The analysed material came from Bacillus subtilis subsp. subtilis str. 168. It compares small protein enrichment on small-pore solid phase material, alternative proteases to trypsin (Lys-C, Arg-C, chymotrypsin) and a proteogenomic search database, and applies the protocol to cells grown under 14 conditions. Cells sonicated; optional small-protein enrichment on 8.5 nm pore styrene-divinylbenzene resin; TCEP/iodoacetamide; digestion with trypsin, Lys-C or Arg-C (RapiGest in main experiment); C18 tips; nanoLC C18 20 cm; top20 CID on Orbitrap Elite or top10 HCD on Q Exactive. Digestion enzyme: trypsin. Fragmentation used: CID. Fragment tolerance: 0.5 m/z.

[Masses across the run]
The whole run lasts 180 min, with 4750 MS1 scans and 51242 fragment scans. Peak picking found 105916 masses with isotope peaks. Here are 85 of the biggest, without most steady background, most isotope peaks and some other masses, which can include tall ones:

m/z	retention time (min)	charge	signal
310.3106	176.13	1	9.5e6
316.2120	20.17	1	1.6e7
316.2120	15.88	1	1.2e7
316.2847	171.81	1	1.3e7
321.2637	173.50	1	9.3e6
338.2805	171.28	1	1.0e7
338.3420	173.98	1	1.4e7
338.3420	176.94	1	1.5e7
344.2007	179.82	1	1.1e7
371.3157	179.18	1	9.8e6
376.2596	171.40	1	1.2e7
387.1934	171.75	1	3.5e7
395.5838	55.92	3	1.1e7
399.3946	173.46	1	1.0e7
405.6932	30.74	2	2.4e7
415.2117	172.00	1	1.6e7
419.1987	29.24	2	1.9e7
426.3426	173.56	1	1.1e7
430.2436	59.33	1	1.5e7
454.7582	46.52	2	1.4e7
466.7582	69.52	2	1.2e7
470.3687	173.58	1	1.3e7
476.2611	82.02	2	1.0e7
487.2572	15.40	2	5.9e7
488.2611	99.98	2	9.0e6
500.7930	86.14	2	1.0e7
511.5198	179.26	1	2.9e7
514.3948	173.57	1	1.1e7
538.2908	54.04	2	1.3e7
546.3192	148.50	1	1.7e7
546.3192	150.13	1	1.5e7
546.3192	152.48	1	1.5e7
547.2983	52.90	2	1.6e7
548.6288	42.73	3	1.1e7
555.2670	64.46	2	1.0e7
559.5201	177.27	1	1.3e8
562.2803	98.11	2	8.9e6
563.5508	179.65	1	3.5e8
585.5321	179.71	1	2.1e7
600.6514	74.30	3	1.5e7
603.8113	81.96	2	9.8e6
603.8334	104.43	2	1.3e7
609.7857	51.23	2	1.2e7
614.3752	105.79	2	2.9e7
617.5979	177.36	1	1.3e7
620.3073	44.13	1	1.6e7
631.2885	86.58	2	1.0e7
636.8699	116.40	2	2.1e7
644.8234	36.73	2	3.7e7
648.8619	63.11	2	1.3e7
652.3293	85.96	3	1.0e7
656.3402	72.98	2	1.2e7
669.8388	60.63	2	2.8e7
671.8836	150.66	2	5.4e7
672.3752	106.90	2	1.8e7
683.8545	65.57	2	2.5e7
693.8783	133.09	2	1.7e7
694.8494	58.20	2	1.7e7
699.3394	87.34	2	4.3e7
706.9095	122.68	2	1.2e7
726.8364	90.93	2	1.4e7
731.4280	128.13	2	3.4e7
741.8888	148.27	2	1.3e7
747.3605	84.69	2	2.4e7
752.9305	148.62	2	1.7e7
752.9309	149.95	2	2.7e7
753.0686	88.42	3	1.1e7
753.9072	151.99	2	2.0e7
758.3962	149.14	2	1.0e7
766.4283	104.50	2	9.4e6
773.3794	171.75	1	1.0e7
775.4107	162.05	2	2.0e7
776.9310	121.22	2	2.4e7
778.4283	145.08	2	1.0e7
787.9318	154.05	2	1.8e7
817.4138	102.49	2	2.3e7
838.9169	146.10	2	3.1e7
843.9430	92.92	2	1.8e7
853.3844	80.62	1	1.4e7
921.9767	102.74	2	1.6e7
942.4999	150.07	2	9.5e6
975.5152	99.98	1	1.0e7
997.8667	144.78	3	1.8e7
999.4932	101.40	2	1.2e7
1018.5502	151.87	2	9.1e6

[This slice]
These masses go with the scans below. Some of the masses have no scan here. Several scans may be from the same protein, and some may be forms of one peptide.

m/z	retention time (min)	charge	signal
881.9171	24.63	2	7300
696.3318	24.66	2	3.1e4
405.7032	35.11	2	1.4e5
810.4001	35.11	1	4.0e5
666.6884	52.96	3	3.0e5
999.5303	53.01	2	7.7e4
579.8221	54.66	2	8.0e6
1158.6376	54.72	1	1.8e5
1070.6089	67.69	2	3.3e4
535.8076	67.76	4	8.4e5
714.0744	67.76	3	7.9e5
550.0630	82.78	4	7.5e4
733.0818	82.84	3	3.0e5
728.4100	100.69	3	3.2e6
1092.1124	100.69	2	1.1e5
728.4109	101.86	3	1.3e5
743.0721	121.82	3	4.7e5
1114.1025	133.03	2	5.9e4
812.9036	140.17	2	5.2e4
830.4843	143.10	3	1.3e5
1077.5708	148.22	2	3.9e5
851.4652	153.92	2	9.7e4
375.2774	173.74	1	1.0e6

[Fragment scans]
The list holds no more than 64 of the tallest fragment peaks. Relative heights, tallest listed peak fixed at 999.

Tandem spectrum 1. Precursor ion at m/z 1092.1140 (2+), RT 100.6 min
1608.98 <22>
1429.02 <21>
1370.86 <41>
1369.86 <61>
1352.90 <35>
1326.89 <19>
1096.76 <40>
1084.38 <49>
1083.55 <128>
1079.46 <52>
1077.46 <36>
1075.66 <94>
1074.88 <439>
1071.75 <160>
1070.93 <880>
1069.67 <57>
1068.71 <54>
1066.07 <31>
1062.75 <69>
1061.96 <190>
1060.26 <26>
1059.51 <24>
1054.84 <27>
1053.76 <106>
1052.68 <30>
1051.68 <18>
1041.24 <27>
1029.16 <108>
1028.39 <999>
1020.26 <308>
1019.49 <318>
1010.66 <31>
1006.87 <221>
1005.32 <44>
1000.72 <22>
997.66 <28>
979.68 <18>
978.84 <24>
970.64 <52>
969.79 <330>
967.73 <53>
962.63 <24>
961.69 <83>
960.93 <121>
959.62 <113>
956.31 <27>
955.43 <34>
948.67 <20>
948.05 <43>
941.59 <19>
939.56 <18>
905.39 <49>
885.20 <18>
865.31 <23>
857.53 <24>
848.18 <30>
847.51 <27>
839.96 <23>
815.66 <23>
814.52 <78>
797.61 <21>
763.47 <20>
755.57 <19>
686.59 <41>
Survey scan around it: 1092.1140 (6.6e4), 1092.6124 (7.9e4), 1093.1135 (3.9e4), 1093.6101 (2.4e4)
Sequences that fit:
#1 (+43.01)-IVAAGSGRVLESGERVALEVK - 75%
Source protein: Co-chaperonin GroES (groES, P28599), if the peptide is right
Annotation:
m/z 755.57: b8
m/z 797.61: y7-NH3
m/z 814.52: y7
m/z 815.66: y7 13C
m/z 967.73: b10
m/z 969.79: b19 2+
m/z 1000.72: y9
m/z 1019.49: b20 2+
m/z 1068.71: a11
m/z 1069.67: y10-H2O
m/z 1083.55: prec-H2O 2+
m/z 1096.76: b11
m/z 1352.90: b14-NH3
m/z 1369.86: b14
m/z 1370.86: b14 13C
m/z 1429.02: y13

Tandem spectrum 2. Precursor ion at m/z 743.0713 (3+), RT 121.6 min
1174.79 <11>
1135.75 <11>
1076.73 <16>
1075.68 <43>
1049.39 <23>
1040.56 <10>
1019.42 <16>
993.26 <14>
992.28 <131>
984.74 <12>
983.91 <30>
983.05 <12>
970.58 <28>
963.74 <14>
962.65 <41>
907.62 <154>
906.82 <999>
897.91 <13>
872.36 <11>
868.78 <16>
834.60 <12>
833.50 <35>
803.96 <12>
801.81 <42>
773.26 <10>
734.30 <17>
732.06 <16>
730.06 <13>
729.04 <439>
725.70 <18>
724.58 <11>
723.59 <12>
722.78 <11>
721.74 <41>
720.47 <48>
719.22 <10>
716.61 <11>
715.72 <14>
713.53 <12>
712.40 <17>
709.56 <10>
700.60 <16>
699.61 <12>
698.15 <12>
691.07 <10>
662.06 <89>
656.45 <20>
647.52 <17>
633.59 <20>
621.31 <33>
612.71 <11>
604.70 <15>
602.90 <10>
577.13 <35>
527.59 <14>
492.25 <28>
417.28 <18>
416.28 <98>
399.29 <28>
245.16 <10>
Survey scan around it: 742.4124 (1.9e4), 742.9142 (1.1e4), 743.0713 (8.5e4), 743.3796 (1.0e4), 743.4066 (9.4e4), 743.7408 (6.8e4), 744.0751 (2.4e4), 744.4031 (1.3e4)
Sequences that fit:
#1 MLK(+43.01)PLGDRVVIELVESEEK - 55%
#2 (+43.01)-MLKPLGDRVVIELVESEEK - 35%
The site of the modification is ambiguous.
Source protein: Co-chaperonin GroES (groES, P28599)
Annotation for the first candidate:
m/z 399.29: b3-NH3
m/z 416.28: b3
m/z 417.28: b3 13C
m/z 492.25: y4
m/z 577.13: b10 2+
m/z 621.31: y5
m/z 662.06: y17 3+
m/z 720.47: y6
m/z 801.81: y14 2+
m/z 833.50: y7
m/z 834.60: y7 13C
m/z 906.82: y16 2+
m/z 962.65: y8
m/z 963.74: y8 13C
m/z 992.28: y17 2+
m/z 1075.68: y9
m/z 1076.73: y9 13C

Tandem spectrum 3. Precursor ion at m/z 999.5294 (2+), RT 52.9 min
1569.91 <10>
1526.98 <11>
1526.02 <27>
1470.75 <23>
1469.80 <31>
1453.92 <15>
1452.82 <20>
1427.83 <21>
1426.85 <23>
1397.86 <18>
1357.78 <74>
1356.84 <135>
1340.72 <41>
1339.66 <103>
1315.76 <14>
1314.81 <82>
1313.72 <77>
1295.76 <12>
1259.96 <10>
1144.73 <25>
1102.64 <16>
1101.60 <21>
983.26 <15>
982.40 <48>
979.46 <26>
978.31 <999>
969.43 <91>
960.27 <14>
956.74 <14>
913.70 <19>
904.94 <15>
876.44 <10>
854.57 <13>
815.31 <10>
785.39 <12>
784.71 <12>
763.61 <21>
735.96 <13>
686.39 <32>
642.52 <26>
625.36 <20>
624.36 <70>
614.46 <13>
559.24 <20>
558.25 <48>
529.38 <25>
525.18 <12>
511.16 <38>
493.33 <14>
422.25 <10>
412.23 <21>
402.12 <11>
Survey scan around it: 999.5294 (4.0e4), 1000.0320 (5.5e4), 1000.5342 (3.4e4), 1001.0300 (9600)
Sequences that fit:
#1 TASGIVLPDSAK(+43.01)EKPQEGK - 85%
Source protein: Co-chaperonin GroES (groES, P28599)
Annotation:
m/z 412.23: b5-H2O
m/z 511.16: b6-H2O
m/z 529.38: b6
m/z 558.25: y5
m/z 559.24: y5 13C
m/z 624.36: b7-H2O
m/z 625.36: b7-H2O 13C
m/z 642.52: b7
m/z 686.39: y6
m/z 854.57: b9
m/z 969.43: y8-NH3
m/z 1144.73: y10
m/z 1339.66: y12-NH3
m/z 1340.72: y12-NH3 13C
m/z 1356.84: y12
m/z 1357.78: y12 13C
m/z 1452.82: y13-NH3
m/z 1453.92: y13-NH3 13C
m/z 1469.80: y13
m/z 1470.75: y13 13C

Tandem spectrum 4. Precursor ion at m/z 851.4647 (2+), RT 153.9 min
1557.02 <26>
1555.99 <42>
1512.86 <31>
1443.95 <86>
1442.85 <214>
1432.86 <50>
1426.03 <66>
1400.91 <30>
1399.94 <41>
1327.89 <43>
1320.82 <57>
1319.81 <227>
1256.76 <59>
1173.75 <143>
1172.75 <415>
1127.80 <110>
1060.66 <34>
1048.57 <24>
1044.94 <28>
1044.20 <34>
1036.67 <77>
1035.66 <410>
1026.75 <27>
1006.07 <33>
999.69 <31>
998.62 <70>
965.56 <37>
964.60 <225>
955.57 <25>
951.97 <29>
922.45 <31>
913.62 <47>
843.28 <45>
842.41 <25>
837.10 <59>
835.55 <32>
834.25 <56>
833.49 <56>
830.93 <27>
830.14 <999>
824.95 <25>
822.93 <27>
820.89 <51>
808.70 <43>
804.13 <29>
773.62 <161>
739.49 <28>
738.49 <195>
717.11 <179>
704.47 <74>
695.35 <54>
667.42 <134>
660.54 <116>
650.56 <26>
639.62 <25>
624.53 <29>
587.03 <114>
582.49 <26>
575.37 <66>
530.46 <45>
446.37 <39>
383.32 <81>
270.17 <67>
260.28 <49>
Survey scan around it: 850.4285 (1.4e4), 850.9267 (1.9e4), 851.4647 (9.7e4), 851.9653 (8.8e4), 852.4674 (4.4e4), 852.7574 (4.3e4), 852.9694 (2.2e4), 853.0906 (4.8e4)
Sequences that fit:
#1 (+43.01)-LLLFHALFEEADIK - 85%
Source protein: Heptaprenyl diphosphate synthase component 1 (hepS, P31112)
Annotation:
m/z 260.28: y2
m/z 270.17: b2
m/z 383.32: b3
m/z 446.37: y4
m/z 530.46: b4
m/z 575.37: y5
m/z 587.03: y10 2+
m/z 639.62: a5
m/z 660.54: y11 2+
m/z 667.42: b5
m/z 704.47: y6
m/z 717.11: y12 2+
m/z 738.49: b6
m/z 739.49: b6 13C
m/z 773.62: y13 2+
m/z 833.49: y7-H2O
m/z 964.60: y8
m/z 965.56: y8 13C
m/z 998.62: b8
m/z 999.69: b8 13C
m/z 1035.66: y9
m/z 1036.67: y9 13C
m/z 1127.80: b9
m/z 1172.75: y10
m/z 1173.75: y10 13C
m/z 1256.76: b10
m/z 1319.81: y11
m/z 1320.82: y11 13C
m/z 1327.89: b11
m/z 1432.86: y12
m/z 1442.85: b12
m/z 1443.95: b12 13C
m/z 1555.99: b13
m/z 1557.02: b13 13C

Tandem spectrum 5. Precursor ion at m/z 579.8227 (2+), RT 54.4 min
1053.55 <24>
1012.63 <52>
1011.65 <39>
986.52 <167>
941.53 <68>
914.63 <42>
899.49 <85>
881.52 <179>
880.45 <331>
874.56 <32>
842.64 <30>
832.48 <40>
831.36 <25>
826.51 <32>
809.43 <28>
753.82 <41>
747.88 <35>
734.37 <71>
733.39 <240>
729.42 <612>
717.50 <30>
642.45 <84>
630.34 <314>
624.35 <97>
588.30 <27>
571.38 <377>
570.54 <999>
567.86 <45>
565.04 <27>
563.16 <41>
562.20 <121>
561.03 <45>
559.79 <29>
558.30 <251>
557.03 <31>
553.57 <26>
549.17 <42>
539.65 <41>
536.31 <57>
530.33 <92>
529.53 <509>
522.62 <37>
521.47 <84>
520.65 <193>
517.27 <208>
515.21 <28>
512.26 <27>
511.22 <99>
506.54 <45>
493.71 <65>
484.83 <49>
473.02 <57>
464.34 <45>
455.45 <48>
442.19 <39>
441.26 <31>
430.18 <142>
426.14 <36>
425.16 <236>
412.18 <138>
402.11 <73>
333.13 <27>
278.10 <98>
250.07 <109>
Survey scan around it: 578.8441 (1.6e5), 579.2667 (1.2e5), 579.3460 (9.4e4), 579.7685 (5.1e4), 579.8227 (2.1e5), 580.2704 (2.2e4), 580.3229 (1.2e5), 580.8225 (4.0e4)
Relative to scan 3, this peptide measures about 839.41 Da lighter. Recurring here: scan 3's b7. Shifted by that mass: that scan's y12 to 517.27 (y5 here), y13 to 630.34 (y6 here).
Sequences that fit:
#1 TASGIVLPDSAK - 98%
Source protein: Co-chaperonin GroES (groES, P28599)
Annotation:
m/z 412.18: b5-H2O
m/z 430.18: b5
m/z 511.22: b6-H2O
m/z 512.26: b6-H2O 13C
m/z 517.27: y5
m/z 529.53: y11 2+
m/z 570.54: prec-H2O 2+
m/z 624.35: b7-H2O
m/z 630.34: y6
m/z 642.45: b7
m/z 729.42: y7
m/z 826.51: a9
m/z 842.64: y8
m/z 899.49: y9
m/z 941.53: b10
m/z 986.52: y10
m/z 1012.63: b11

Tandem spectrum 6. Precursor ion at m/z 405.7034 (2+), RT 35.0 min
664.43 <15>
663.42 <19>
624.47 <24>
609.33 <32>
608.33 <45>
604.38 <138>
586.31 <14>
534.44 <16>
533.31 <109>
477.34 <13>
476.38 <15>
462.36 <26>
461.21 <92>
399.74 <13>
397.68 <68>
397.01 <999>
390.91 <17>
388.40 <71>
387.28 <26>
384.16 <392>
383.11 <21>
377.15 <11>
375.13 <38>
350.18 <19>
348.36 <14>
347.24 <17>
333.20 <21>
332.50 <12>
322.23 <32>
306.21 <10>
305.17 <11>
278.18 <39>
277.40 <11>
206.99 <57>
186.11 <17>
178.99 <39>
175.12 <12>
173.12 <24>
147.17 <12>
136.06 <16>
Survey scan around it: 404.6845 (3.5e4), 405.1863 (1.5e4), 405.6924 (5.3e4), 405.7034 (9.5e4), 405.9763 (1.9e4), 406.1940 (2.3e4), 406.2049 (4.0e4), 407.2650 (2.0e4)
Sequences that fit:
#1 (+43.01)-YAGTEVK - 90%
Source protein: Co-chaperonin GroES (groES, P28599)
Annotation:
m/z 178.99: a1
m/z 206.99: b1
m/z 278.18: b2
m/z 375.13: y3
m/z 397.01: prec-H2O 2+
m/z 533.31: y5
m/z 534.44: y5 13C
m/z 604.38: y6

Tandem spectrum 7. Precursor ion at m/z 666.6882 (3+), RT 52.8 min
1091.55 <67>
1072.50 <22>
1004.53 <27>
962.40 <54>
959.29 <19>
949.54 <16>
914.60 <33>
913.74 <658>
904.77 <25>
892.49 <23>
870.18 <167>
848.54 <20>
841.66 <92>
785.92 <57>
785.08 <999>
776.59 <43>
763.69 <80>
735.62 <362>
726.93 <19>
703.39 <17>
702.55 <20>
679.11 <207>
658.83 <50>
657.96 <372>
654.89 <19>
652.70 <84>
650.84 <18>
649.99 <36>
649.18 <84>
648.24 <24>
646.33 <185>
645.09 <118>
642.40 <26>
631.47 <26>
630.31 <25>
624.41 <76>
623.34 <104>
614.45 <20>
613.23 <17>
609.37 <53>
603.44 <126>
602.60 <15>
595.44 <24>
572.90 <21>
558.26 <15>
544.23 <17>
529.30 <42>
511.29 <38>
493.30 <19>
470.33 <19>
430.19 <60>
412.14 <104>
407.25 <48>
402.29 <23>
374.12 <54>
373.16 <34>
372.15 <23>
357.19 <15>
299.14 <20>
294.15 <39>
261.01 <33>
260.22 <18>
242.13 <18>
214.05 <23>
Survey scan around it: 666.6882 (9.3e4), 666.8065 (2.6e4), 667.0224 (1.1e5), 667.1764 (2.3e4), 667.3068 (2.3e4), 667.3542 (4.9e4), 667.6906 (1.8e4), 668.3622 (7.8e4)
Sequences that fit:
#1 TASGIVLPDSAK(+43.01)EKPQEGK - 70%
#2 TASGIVLPDSAKEK(+43.01)PQEGK - 20%
The site of the modification is ambiguous.
Source protein: Co-chaperonin GroES (groES, P28599)
Annotation for the first candidate:
m/z 299.14: b4-H2O
m/z 412.14: b5-H2O
m/z 430.19: b5
m/z 511.29: b6-H2O
m/z 572.90: y10 2+
m/z 603.44: y17-H2O 3+
m/z 630.31: y11 2+
m/z 642.40: b7
m/z 679.11: y12 2+
m/z 735.62: y13 2+
m/z 785.08: y14 2+
m/z 841.66: y15 2+
m/z 870.18: y16 2+
m/z 913.74: y17 2+

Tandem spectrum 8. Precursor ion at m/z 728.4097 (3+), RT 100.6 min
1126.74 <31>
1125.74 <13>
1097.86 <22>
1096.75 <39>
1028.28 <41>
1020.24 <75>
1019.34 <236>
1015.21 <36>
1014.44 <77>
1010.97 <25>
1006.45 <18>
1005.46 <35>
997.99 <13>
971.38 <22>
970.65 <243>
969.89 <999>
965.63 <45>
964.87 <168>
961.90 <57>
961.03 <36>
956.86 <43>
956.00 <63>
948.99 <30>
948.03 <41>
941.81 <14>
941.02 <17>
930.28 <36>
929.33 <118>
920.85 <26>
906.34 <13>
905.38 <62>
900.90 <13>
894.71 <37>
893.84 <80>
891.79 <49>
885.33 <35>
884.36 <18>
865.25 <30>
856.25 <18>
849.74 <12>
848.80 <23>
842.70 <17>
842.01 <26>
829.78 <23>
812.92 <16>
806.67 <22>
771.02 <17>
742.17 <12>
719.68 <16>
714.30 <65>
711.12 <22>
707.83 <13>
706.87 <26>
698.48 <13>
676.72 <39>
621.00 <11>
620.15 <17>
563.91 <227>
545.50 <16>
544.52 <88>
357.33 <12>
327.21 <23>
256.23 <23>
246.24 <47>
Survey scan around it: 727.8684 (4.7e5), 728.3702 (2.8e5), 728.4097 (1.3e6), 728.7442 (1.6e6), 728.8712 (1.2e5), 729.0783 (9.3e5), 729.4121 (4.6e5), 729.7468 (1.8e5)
Sequences that fit:
#1 (+43.01)-IVAAGSGRVLESGERVALEVK - 85%
Source protein: Co-chaperonin GroES (groES, P28599)
Annotation:
m/z 246.24: y2
m/z 256.23: b2
m/z 327.21: b3
m/z 544.52: y10 2+
m/z 865.25: y16 2+
m/z 893.84: y17 2+
m/z 929.33: y18 2+
m/z 964.87: y19 2+
m/z 969.89: b19 2+
m/z 1019.34: b20 2+
m/z 1096.75: b11
m/z 1097.86: b11 13C

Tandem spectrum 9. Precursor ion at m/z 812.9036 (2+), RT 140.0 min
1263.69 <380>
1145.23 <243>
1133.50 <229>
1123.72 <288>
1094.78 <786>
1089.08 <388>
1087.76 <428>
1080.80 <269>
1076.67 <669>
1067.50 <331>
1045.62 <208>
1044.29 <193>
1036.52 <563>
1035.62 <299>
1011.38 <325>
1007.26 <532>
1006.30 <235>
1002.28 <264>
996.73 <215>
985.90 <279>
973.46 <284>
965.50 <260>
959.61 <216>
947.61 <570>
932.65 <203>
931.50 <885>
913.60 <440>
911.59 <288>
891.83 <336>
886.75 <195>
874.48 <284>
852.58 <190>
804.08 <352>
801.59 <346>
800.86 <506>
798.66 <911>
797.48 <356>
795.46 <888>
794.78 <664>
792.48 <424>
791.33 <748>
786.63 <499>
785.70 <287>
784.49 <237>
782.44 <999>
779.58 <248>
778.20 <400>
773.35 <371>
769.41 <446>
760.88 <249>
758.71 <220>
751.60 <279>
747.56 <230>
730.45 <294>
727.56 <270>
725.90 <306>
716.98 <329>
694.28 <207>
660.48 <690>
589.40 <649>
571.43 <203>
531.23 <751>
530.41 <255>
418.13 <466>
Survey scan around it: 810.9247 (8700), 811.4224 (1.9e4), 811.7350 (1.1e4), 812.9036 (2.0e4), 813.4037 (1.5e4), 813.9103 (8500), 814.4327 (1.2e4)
Sequences that fit:
#1 (+43.01)-MQDIYGTLANLNTK - 90%
Source protein: Heptaprenyl diphosphate synthase component 1 (hepS, P31112)
Annotation:
m/z 418.13: b3
m/z 531.23: b4
m/z 571.43: y5-H2O
m/z 589.40: y5
m/z 660.48: y6
m/z 694.28: b5
m/z 725.90: y13 2+
m/z 773.35: y7
m/z 804.08: prec-H2O 2+
m/z 852.58: b7
m/z 874.48: y8
m/z 931.50: y9
m/z 932.65: y9 13C
m/z 965.50: b8
m/z 1036.52: b9
m/z 1094.78: y10
m/z 1133.50: b10-NH3
m/z 1263.69: b11

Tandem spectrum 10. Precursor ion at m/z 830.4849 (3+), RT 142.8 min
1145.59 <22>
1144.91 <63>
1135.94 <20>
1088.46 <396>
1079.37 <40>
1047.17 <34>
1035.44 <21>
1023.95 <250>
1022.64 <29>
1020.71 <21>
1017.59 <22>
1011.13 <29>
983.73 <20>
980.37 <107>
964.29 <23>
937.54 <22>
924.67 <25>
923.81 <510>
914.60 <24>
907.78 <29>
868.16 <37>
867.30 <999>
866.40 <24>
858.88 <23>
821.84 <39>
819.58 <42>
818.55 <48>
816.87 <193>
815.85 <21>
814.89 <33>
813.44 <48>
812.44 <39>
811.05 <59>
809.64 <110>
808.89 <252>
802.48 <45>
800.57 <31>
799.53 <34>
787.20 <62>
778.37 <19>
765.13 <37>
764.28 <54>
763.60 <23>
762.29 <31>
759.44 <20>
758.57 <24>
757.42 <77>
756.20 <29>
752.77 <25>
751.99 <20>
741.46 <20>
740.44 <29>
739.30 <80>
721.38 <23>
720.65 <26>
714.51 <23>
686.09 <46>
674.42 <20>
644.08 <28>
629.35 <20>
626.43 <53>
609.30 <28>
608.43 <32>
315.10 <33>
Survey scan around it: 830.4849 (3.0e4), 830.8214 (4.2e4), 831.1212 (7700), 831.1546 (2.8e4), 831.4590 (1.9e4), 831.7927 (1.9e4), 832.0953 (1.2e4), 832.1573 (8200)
Sequences that fit:
#1 NSIESLLPLNSPIQNILINRLK - 90%
Source protein: Heptaprenyl diphosphate synthase component 1 (hepS, P31112)
Annotation:
m/z 315.10: b3
m/z 757.42: b7
m/z 758.57: b7 13C
m/z 818.55: y14 2+
m/z 867.30: y15 2+
m/z 923.81: y16 2+
m/z 980.37: y17 2+
m/z 983.73: y8
m/z 1023.95: y18 2+
m/z 1088.46: y19 2+
m/z 1144.91: y20 2+

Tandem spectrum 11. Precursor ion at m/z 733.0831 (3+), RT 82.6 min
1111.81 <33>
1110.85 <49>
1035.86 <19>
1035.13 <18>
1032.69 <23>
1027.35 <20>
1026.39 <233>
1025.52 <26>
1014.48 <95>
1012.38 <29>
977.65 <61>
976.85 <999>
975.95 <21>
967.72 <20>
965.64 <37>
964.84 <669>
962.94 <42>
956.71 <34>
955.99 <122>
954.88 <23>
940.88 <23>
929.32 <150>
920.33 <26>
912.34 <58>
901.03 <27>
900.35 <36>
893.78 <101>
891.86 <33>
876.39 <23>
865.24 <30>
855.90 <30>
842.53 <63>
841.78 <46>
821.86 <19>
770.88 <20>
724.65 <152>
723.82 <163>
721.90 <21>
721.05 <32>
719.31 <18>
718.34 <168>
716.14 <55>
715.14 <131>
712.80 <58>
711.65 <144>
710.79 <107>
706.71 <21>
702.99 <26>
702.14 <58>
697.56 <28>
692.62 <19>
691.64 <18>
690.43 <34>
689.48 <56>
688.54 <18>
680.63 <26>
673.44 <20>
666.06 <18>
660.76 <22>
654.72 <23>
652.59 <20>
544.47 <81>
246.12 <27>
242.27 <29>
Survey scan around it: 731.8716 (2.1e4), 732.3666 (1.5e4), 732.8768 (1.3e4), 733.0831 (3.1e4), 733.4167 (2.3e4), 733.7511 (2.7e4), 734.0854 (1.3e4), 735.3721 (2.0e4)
Against scan 8, this peptide measures about 14.02 Da heavier. Recurring here: scan 8's y2, y10 2+, y16 2+, y17 2+, y18 2+ and y19 2+. Moved by the same mass, divided by the ion's charge: that scan's b19 2+ to 976.85, b20 2+ to 1026.39.
Sequences that fit:
#1 (+57.02)-IVAAGSGRVLESGERVALEVK - 85%
Source protein: Co-chaperonin GroES (groES, P28599)
Annotation:
m/z 242.27: a2
m/z 246.12: y2
m/z 544.47: y10 2+
m/z 715.14: y13 2+
m/z 865.24: y16 2+
m/z 893.78: y17 2+
m/z 929.32: y18 2+
m/z 955.99: y19-NH3 2+ or y19-H2O 2+
m/z 964.84: y19 2+
m/z 976.85: b19 2+
m/z 1014.48: y20 2+
m/z 1026.39: b20 2+

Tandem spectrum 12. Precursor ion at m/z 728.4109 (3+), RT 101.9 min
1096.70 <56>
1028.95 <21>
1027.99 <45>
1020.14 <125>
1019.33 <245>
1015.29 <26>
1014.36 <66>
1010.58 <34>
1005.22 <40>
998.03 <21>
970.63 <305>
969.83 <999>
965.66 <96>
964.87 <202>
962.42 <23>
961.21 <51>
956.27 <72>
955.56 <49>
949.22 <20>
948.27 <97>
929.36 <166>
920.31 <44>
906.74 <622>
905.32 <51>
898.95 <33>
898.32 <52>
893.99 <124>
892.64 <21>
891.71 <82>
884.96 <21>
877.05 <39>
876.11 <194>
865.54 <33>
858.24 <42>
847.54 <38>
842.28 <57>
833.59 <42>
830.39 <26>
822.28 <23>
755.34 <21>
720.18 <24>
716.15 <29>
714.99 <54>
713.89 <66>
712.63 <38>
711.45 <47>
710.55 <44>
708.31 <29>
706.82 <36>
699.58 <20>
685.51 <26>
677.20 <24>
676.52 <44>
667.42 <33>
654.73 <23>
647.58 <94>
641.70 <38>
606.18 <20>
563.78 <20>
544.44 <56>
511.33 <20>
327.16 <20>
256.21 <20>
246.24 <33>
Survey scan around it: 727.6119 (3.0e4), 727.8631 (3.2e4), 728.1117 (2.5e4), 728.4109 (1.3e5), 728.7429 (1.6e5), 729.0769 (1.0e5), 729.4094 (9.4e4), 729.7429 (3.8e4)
Same precursor as scan 8. Shared peaks include scan 8's b11, b19 2+, b20 2+, y2, y10 2+, y17 2+, y18 2+ and y19 2+.
Sequences that fit:
#1 (+43.01)-IVAAGSGRVLESGERVALEVK - 85%
Source protein: Co-chaperonin GroES (groES, P28599)
Annotation:
m/z 246.24: y2
m/z 256.21: b2
m/z 327.16: b3
m/z 544.44: y10 2+
m/z 685.51: b14 2+
m/z 755.34: b8
m/z 893.99: y17 2+
m/z 929.36: y18 2+
m/z 964.87: y19 2+
m/z 969.83: b19 2+
m/z 1019.33: b20 2+
m/z 1096.70: b11

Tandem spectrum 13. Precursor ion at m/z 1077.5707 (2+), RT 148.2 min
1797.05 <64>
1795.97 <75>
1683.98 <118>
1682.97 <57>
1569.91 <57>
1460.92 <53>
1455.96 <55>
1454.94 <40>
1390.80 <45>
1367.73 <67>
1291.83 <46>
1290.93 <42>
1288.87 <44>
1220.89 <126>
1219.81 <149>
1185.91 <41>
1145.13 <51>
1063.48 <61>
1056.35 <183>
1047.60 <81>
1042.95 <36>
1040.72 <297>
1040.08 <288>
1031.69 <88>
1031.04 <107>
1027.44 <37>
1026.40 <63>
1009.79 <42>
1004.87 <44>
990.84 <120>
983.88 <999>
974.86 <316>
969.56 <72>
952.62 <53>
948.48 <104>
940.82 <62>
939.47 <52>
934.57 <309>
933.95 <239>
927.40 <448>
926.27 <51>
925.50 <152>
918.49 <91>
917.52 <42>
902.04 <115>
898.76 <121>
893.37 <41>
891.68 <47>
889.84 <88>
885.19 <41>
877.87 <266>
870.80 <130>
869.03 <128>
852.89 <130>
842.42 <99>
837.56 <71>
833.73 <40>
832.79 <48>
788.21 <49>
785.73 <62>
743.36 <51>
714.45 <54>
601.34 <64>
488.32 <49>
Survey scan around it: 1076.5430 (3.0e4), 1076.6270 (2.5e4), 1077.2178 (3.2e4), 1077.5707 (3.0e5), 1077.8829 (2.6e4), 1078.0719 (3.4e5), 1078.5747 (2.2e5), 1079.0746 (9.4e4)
Sequences that fit:
#1 YEGTEYLILRESDILAVIG - 98%
Source protein: Co-chaperonin GroES (groES, P28599)
Annotation:
m/z 743.36: b6
m/z 788.21: y14 2+
m/z 852.89: y15 2+
m/z 933.95: b16 2+
m/z 969.56: b8
m/z 983.88: b17 2+
m/z 1040.08: b18 2+
m/z 1367.73: b11
m/z 1454.94: b12
m/z 1569.91: b13
m/z 1682.97: b14
m/z 1795.97: b15
m/z 1797.05: b15 13C

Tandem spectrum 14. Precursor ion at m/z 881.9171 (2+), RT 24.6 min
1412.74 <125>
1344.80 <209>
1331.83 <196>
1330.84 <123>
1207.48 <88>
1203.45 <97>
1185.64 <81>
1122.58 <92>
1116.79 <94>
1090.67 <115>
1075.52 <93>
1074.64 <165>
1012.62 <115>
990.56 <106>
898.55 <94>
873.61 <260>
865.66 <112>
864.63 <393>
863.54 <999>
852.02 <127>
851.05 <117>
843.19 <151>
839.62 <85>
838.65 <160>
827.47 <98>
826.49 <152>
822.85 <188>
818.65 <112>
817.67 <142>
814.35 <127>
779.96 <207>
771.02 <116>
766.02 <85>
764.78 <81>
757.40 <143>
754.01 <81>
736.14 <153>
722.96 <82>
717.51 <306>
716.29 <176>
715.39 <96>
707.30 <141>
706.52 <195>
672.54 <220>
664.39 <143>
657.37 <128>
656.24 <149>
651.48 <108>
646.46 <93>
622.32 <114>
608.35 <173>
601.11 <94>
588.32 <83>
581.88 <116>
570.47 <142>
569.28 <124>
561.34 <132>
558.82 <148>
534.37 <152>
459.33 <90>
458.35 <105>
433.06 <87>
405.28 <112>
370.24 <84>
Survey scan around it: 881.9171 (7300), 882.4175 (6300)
Sequences that fit:
#1 TISQDQTYHQKVEEG - 55%
Source protein: Heptaprenyl diphosphate synthase component 1 (hepS, P31112), if the peptide is right
Annotation:
m/z 433.06: y4
m/z 561.34: y5
m/z 656.24: b6-NH3
m/z 757.40: b7-NH3
m/z 826.49: y7
m/z 827.47: y7 13C
m/z 1074.64: b9
m/z 1075.52: b9 13C
m/z 1090.67: y9
m/z 1412.74: b12-NH3

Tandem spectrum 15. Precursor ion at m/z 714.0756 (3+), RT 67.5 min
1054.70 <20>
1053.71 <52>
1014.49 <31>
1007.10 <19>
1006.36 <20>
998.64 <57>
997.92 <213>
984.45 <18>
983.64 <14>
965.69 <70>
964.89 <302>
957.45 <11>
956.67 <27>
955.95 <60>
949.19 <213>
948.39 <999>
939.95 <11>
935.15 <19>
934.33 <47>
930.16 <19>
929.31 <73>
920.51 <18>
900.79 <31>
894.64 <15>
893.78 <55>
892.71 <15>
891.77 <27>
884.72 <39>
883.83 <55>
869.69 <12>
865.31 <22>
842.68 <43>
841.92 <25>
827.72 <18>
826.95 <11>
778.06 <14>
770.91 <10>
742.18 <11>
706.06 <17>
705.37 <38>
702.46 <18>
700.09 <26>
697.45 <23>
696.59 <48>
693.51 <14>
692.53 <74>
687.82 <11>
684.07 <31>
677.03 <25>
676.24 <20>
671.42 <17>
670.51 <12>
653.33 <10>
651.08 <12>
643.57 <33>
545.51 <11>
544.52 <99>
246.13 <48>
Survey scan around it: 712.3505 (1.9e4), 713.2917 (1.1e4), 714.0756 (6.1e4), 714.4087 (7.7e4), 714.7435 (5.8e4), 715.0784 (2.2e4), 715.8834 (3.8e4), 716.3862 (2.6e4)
Compared with scan 11, the neutral mass is about 57.02 Da lighter. Shared peaks include scan 11's y2, y10 2+, y16 2+, y17 2+, y18 2+ and y19 2+. Shifted by that mass, divided by the ion's charge: that scan's b19 2+ to 948.39, b20 2+ to 997.92.
Sequences that fit:
#1 IVAAGSGRVLESGERVALEVK - 99%
Source protein: Co-chaperonin GroES (groES, P28599)
Annotation:
m/z 246.13: y2
m/z 544.52: y10 2+
m/z 865.31: y16 2+
m/z 893.78: y17 2+
m/z 929.31: y18 2+
m/z 948.39: b19 2+
m/z 964.89: y19 2+
m/z 997.92: b20 2+
m/z 1053.71: b11
m/z 1054.70: b11 13C

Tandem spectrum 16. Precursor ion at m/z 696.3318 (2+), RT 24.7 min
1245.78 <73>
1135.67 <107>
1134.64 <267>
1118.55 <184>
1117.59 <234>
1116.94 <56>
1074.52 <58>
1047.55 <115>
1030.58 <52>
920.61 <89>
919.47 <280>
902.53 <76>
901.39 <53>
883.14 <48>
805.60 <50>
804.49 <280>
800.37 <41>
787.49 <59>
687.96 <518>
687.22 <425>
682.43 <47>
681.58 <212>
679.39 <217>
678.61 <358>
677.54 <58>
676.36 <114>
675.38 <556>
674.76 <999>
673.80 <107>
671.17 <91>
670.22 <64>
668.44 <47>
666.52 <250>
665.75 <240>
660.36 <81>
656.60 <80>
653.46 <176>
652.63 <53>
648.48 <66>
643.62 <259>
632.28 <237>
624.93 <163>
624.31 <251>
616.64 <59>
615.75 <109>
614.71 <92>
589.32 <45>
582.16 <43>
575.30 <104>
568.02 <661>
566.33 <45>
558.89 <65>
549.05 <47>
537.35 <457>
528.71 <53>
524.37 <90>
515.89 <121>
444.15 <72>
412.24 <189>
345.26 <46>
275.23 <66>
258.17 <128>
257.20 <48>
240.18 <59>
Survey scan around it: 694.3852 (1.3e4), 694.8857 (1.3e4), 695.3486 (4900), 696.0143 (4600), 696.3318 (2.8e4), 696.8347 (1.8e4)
Sequences that fit:
#1 (+43.01)-TISQDQTYHQK - 80%
Source protein: Heptaprenyl diphosphate synthase component 1 (hepS, P31112), if the peptide is right
Annotation:
m/z 240.18: b2-H2O
m/z 257.20: y2-H2O
m/z 258.17: b2
m/z 275.23: y2
m/z 345.26: b3
m/z 412.24: y3
m/z 524.37: y8 2+
m/z 568.02: y9 2+
m/z 575.30: y4
m/z 624.31: y10 2+
m/z 676.36: y5
m/z 677.54: y5 13C
m/z 687.22: prec-H2O 2+
m/z 787.49: y6-NH3
m/z 800.37: b7-NH3
m/z 804.49: y6
m/z 805.60: y6 13C
m/z 901.39: y7-H2O
m/z 902.53: y7-NH3
m/z 919.47: y7
m/z 920.61: y7 13C
m/z 1030.58: y8-NH3
m/z 1047.55: y8
m/z 1117.59: b9
m/z 1118.55: b9 13C
m/z 1134.64: y9
m/z 1135.67: y9 13C

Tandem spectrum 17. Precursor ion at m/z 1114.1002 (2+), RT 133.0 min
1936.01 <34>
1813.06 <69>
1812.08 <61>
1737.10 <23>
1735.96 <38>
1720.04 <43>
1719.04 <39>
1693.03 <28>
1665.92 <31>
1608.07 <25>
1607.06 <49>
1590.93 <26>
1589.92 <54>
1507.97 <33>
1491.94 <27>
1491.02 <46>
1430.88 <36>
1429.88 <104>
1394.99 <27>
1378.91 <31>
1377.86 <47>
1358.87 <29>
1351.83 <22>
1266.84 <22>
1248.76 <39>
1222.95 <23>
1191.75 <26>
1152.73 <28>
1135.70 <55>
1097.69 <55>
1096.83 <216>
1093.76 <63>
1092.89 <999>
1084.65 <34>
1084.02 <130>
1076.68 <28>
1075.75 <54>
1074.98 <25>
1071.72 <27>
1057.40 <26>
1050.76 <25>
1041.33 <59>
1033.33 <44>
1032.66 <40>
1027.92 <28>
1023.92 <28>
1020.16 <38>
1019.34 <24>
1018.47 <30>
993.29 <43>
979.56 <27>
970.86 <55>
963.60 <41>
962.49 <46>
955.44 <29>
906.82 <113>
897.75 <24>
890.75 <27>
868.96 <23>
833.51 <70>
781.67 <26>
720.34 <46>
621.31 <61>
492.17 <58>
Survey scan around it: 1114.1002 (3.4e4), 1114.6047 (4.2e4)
Sequences that fit:
#1 (+43.01)-MLKPLGDRVVIELVESEEK - 75%
#2 MLK(+43.01)PLGDRVVIELVESEEK - 5%
The site of the modification is ambiguous.
Source protein: Co-chaperonin GroES (groES, P28599)
Annotation for the first candidate:
m/z 492.17: y4
m/z 621.31: y5
m/z 720.34: y6
m/z 833.51: y7
m/z 906.82: y16 2+
m/z 962.49: y8
m/z 970.86: y17 2+
m/z 1075.75: y9
m/z 1076.68: y9 13C
m/z 1135.70: b10-NH3
m/z 1152.73: b10
m/z 1248.76: b11-NH3
m/z 1377.86: b12-NH3
m/z 1378.91: b12-NH3 13C
m/z 1394.99: b12
m/z 1429.88: y12
m/z 1430.88: y12 13C
m/z 1491.02: b13-NH3
m/z 1491.94: b13-NH3 13C
m/z 1507.97: b13
m/z 1589.92: b14-NH3
m/z 1590.93: b14-NH3 13C
m/z 1607.06: b14
m/z 1608.07: b14 13C
m/z 1719.04: b15-NH3
m/z 1720.04: b15-NH3 13C
m/z 1735.96: b15
m/z 1737.10: b15 13C
m/z 1812.08: y16
m/z 1813.06: y16 13C

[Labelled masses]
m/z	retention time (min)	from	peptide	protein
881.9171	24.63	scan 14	TISQDQTYHQKVEEG (uncertain)	hepS, if the peptide is right
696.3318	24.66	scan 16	(+43.01)-TISQDQTYHQK (uncertain)	hepS, if the peptide is right
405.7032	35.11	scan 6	(+43.01)-YAGTEVK	groES
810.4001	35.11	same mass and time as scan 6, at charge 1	(+43.01)-YAGTEVK	groES
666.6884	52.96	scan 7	TASGIVLPDSAK(+43.01)EKPQEGK (site uncertain)	groES
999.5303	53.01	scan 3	TASGIVLPDSAK(+43.01)EKPQEGK	groES
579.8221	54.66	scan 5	TASGIVLPDSAK	groES
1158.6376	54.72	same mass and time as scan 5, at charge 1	TASGIVLPDSAK	groES
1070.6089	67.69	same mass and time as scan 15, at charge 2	IVAAGSGRVLESGERVALEVK	groES
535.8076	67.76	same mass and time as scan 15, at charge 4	IVAAGSGRVLESGERVALEVK	groES
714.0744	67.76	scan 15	IVAAGSGRVLESGERVALEVK	groES
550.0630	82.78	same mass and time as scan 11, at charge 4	(+57.02)-IVAAGSGRVLESGERVALEVK	groES
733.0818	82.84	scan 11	(+57.02)-IVAAGSGRVLESGERVALEVK	groES
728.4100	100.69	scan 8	(+43.01)-IVAAGSGRVLESGERVALEVK	groES
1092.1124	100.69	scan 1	(+43.01)-IVAAGSGRVLESGERVALEVK (uncertain)	groES, if the peptide is right
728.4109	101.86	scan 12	(+43.01)-IVAAGSGRVLESGERVALEVK	groES
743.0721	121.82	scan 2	MLK(+43.01)PLGDRVVIELVESEEK (site uncertain)	groES
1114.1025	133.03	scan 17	(+43.01)-MLKPLGDRVVIELVESEEK (site uncertain)	groES
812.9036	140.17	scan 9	(+43.01)-MQDIYGTLANLNTK	hepS
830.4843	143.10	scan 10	NSIESLLPLNSPIQNILINRLK	hepS
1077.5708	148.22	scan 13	YEGTEYLILRESDILAVIG	groES
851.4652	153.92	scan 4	(+43.01)-LLLFHALFEEADIK	hepS
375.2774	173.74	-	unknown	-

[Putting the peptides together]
- Scans 2, 3, 5, 6, 7, 8, 11, 12, 13, 15 and 17: 6 peptides of Co-chaperonin GroES (groES, P28599). These scans cover residues 1-59 and 69-94 of its 94 residues. Scan 1 may belong here too.
- Scans 4, 9 and 10: 3 peptides of Heptaprenyl diphosphate synthase component 1 (hepS, P31112). These scans cover residues 1-14, 38-51 and 215-236 of its 251 residues. Scans 14 and 16 may belong here too.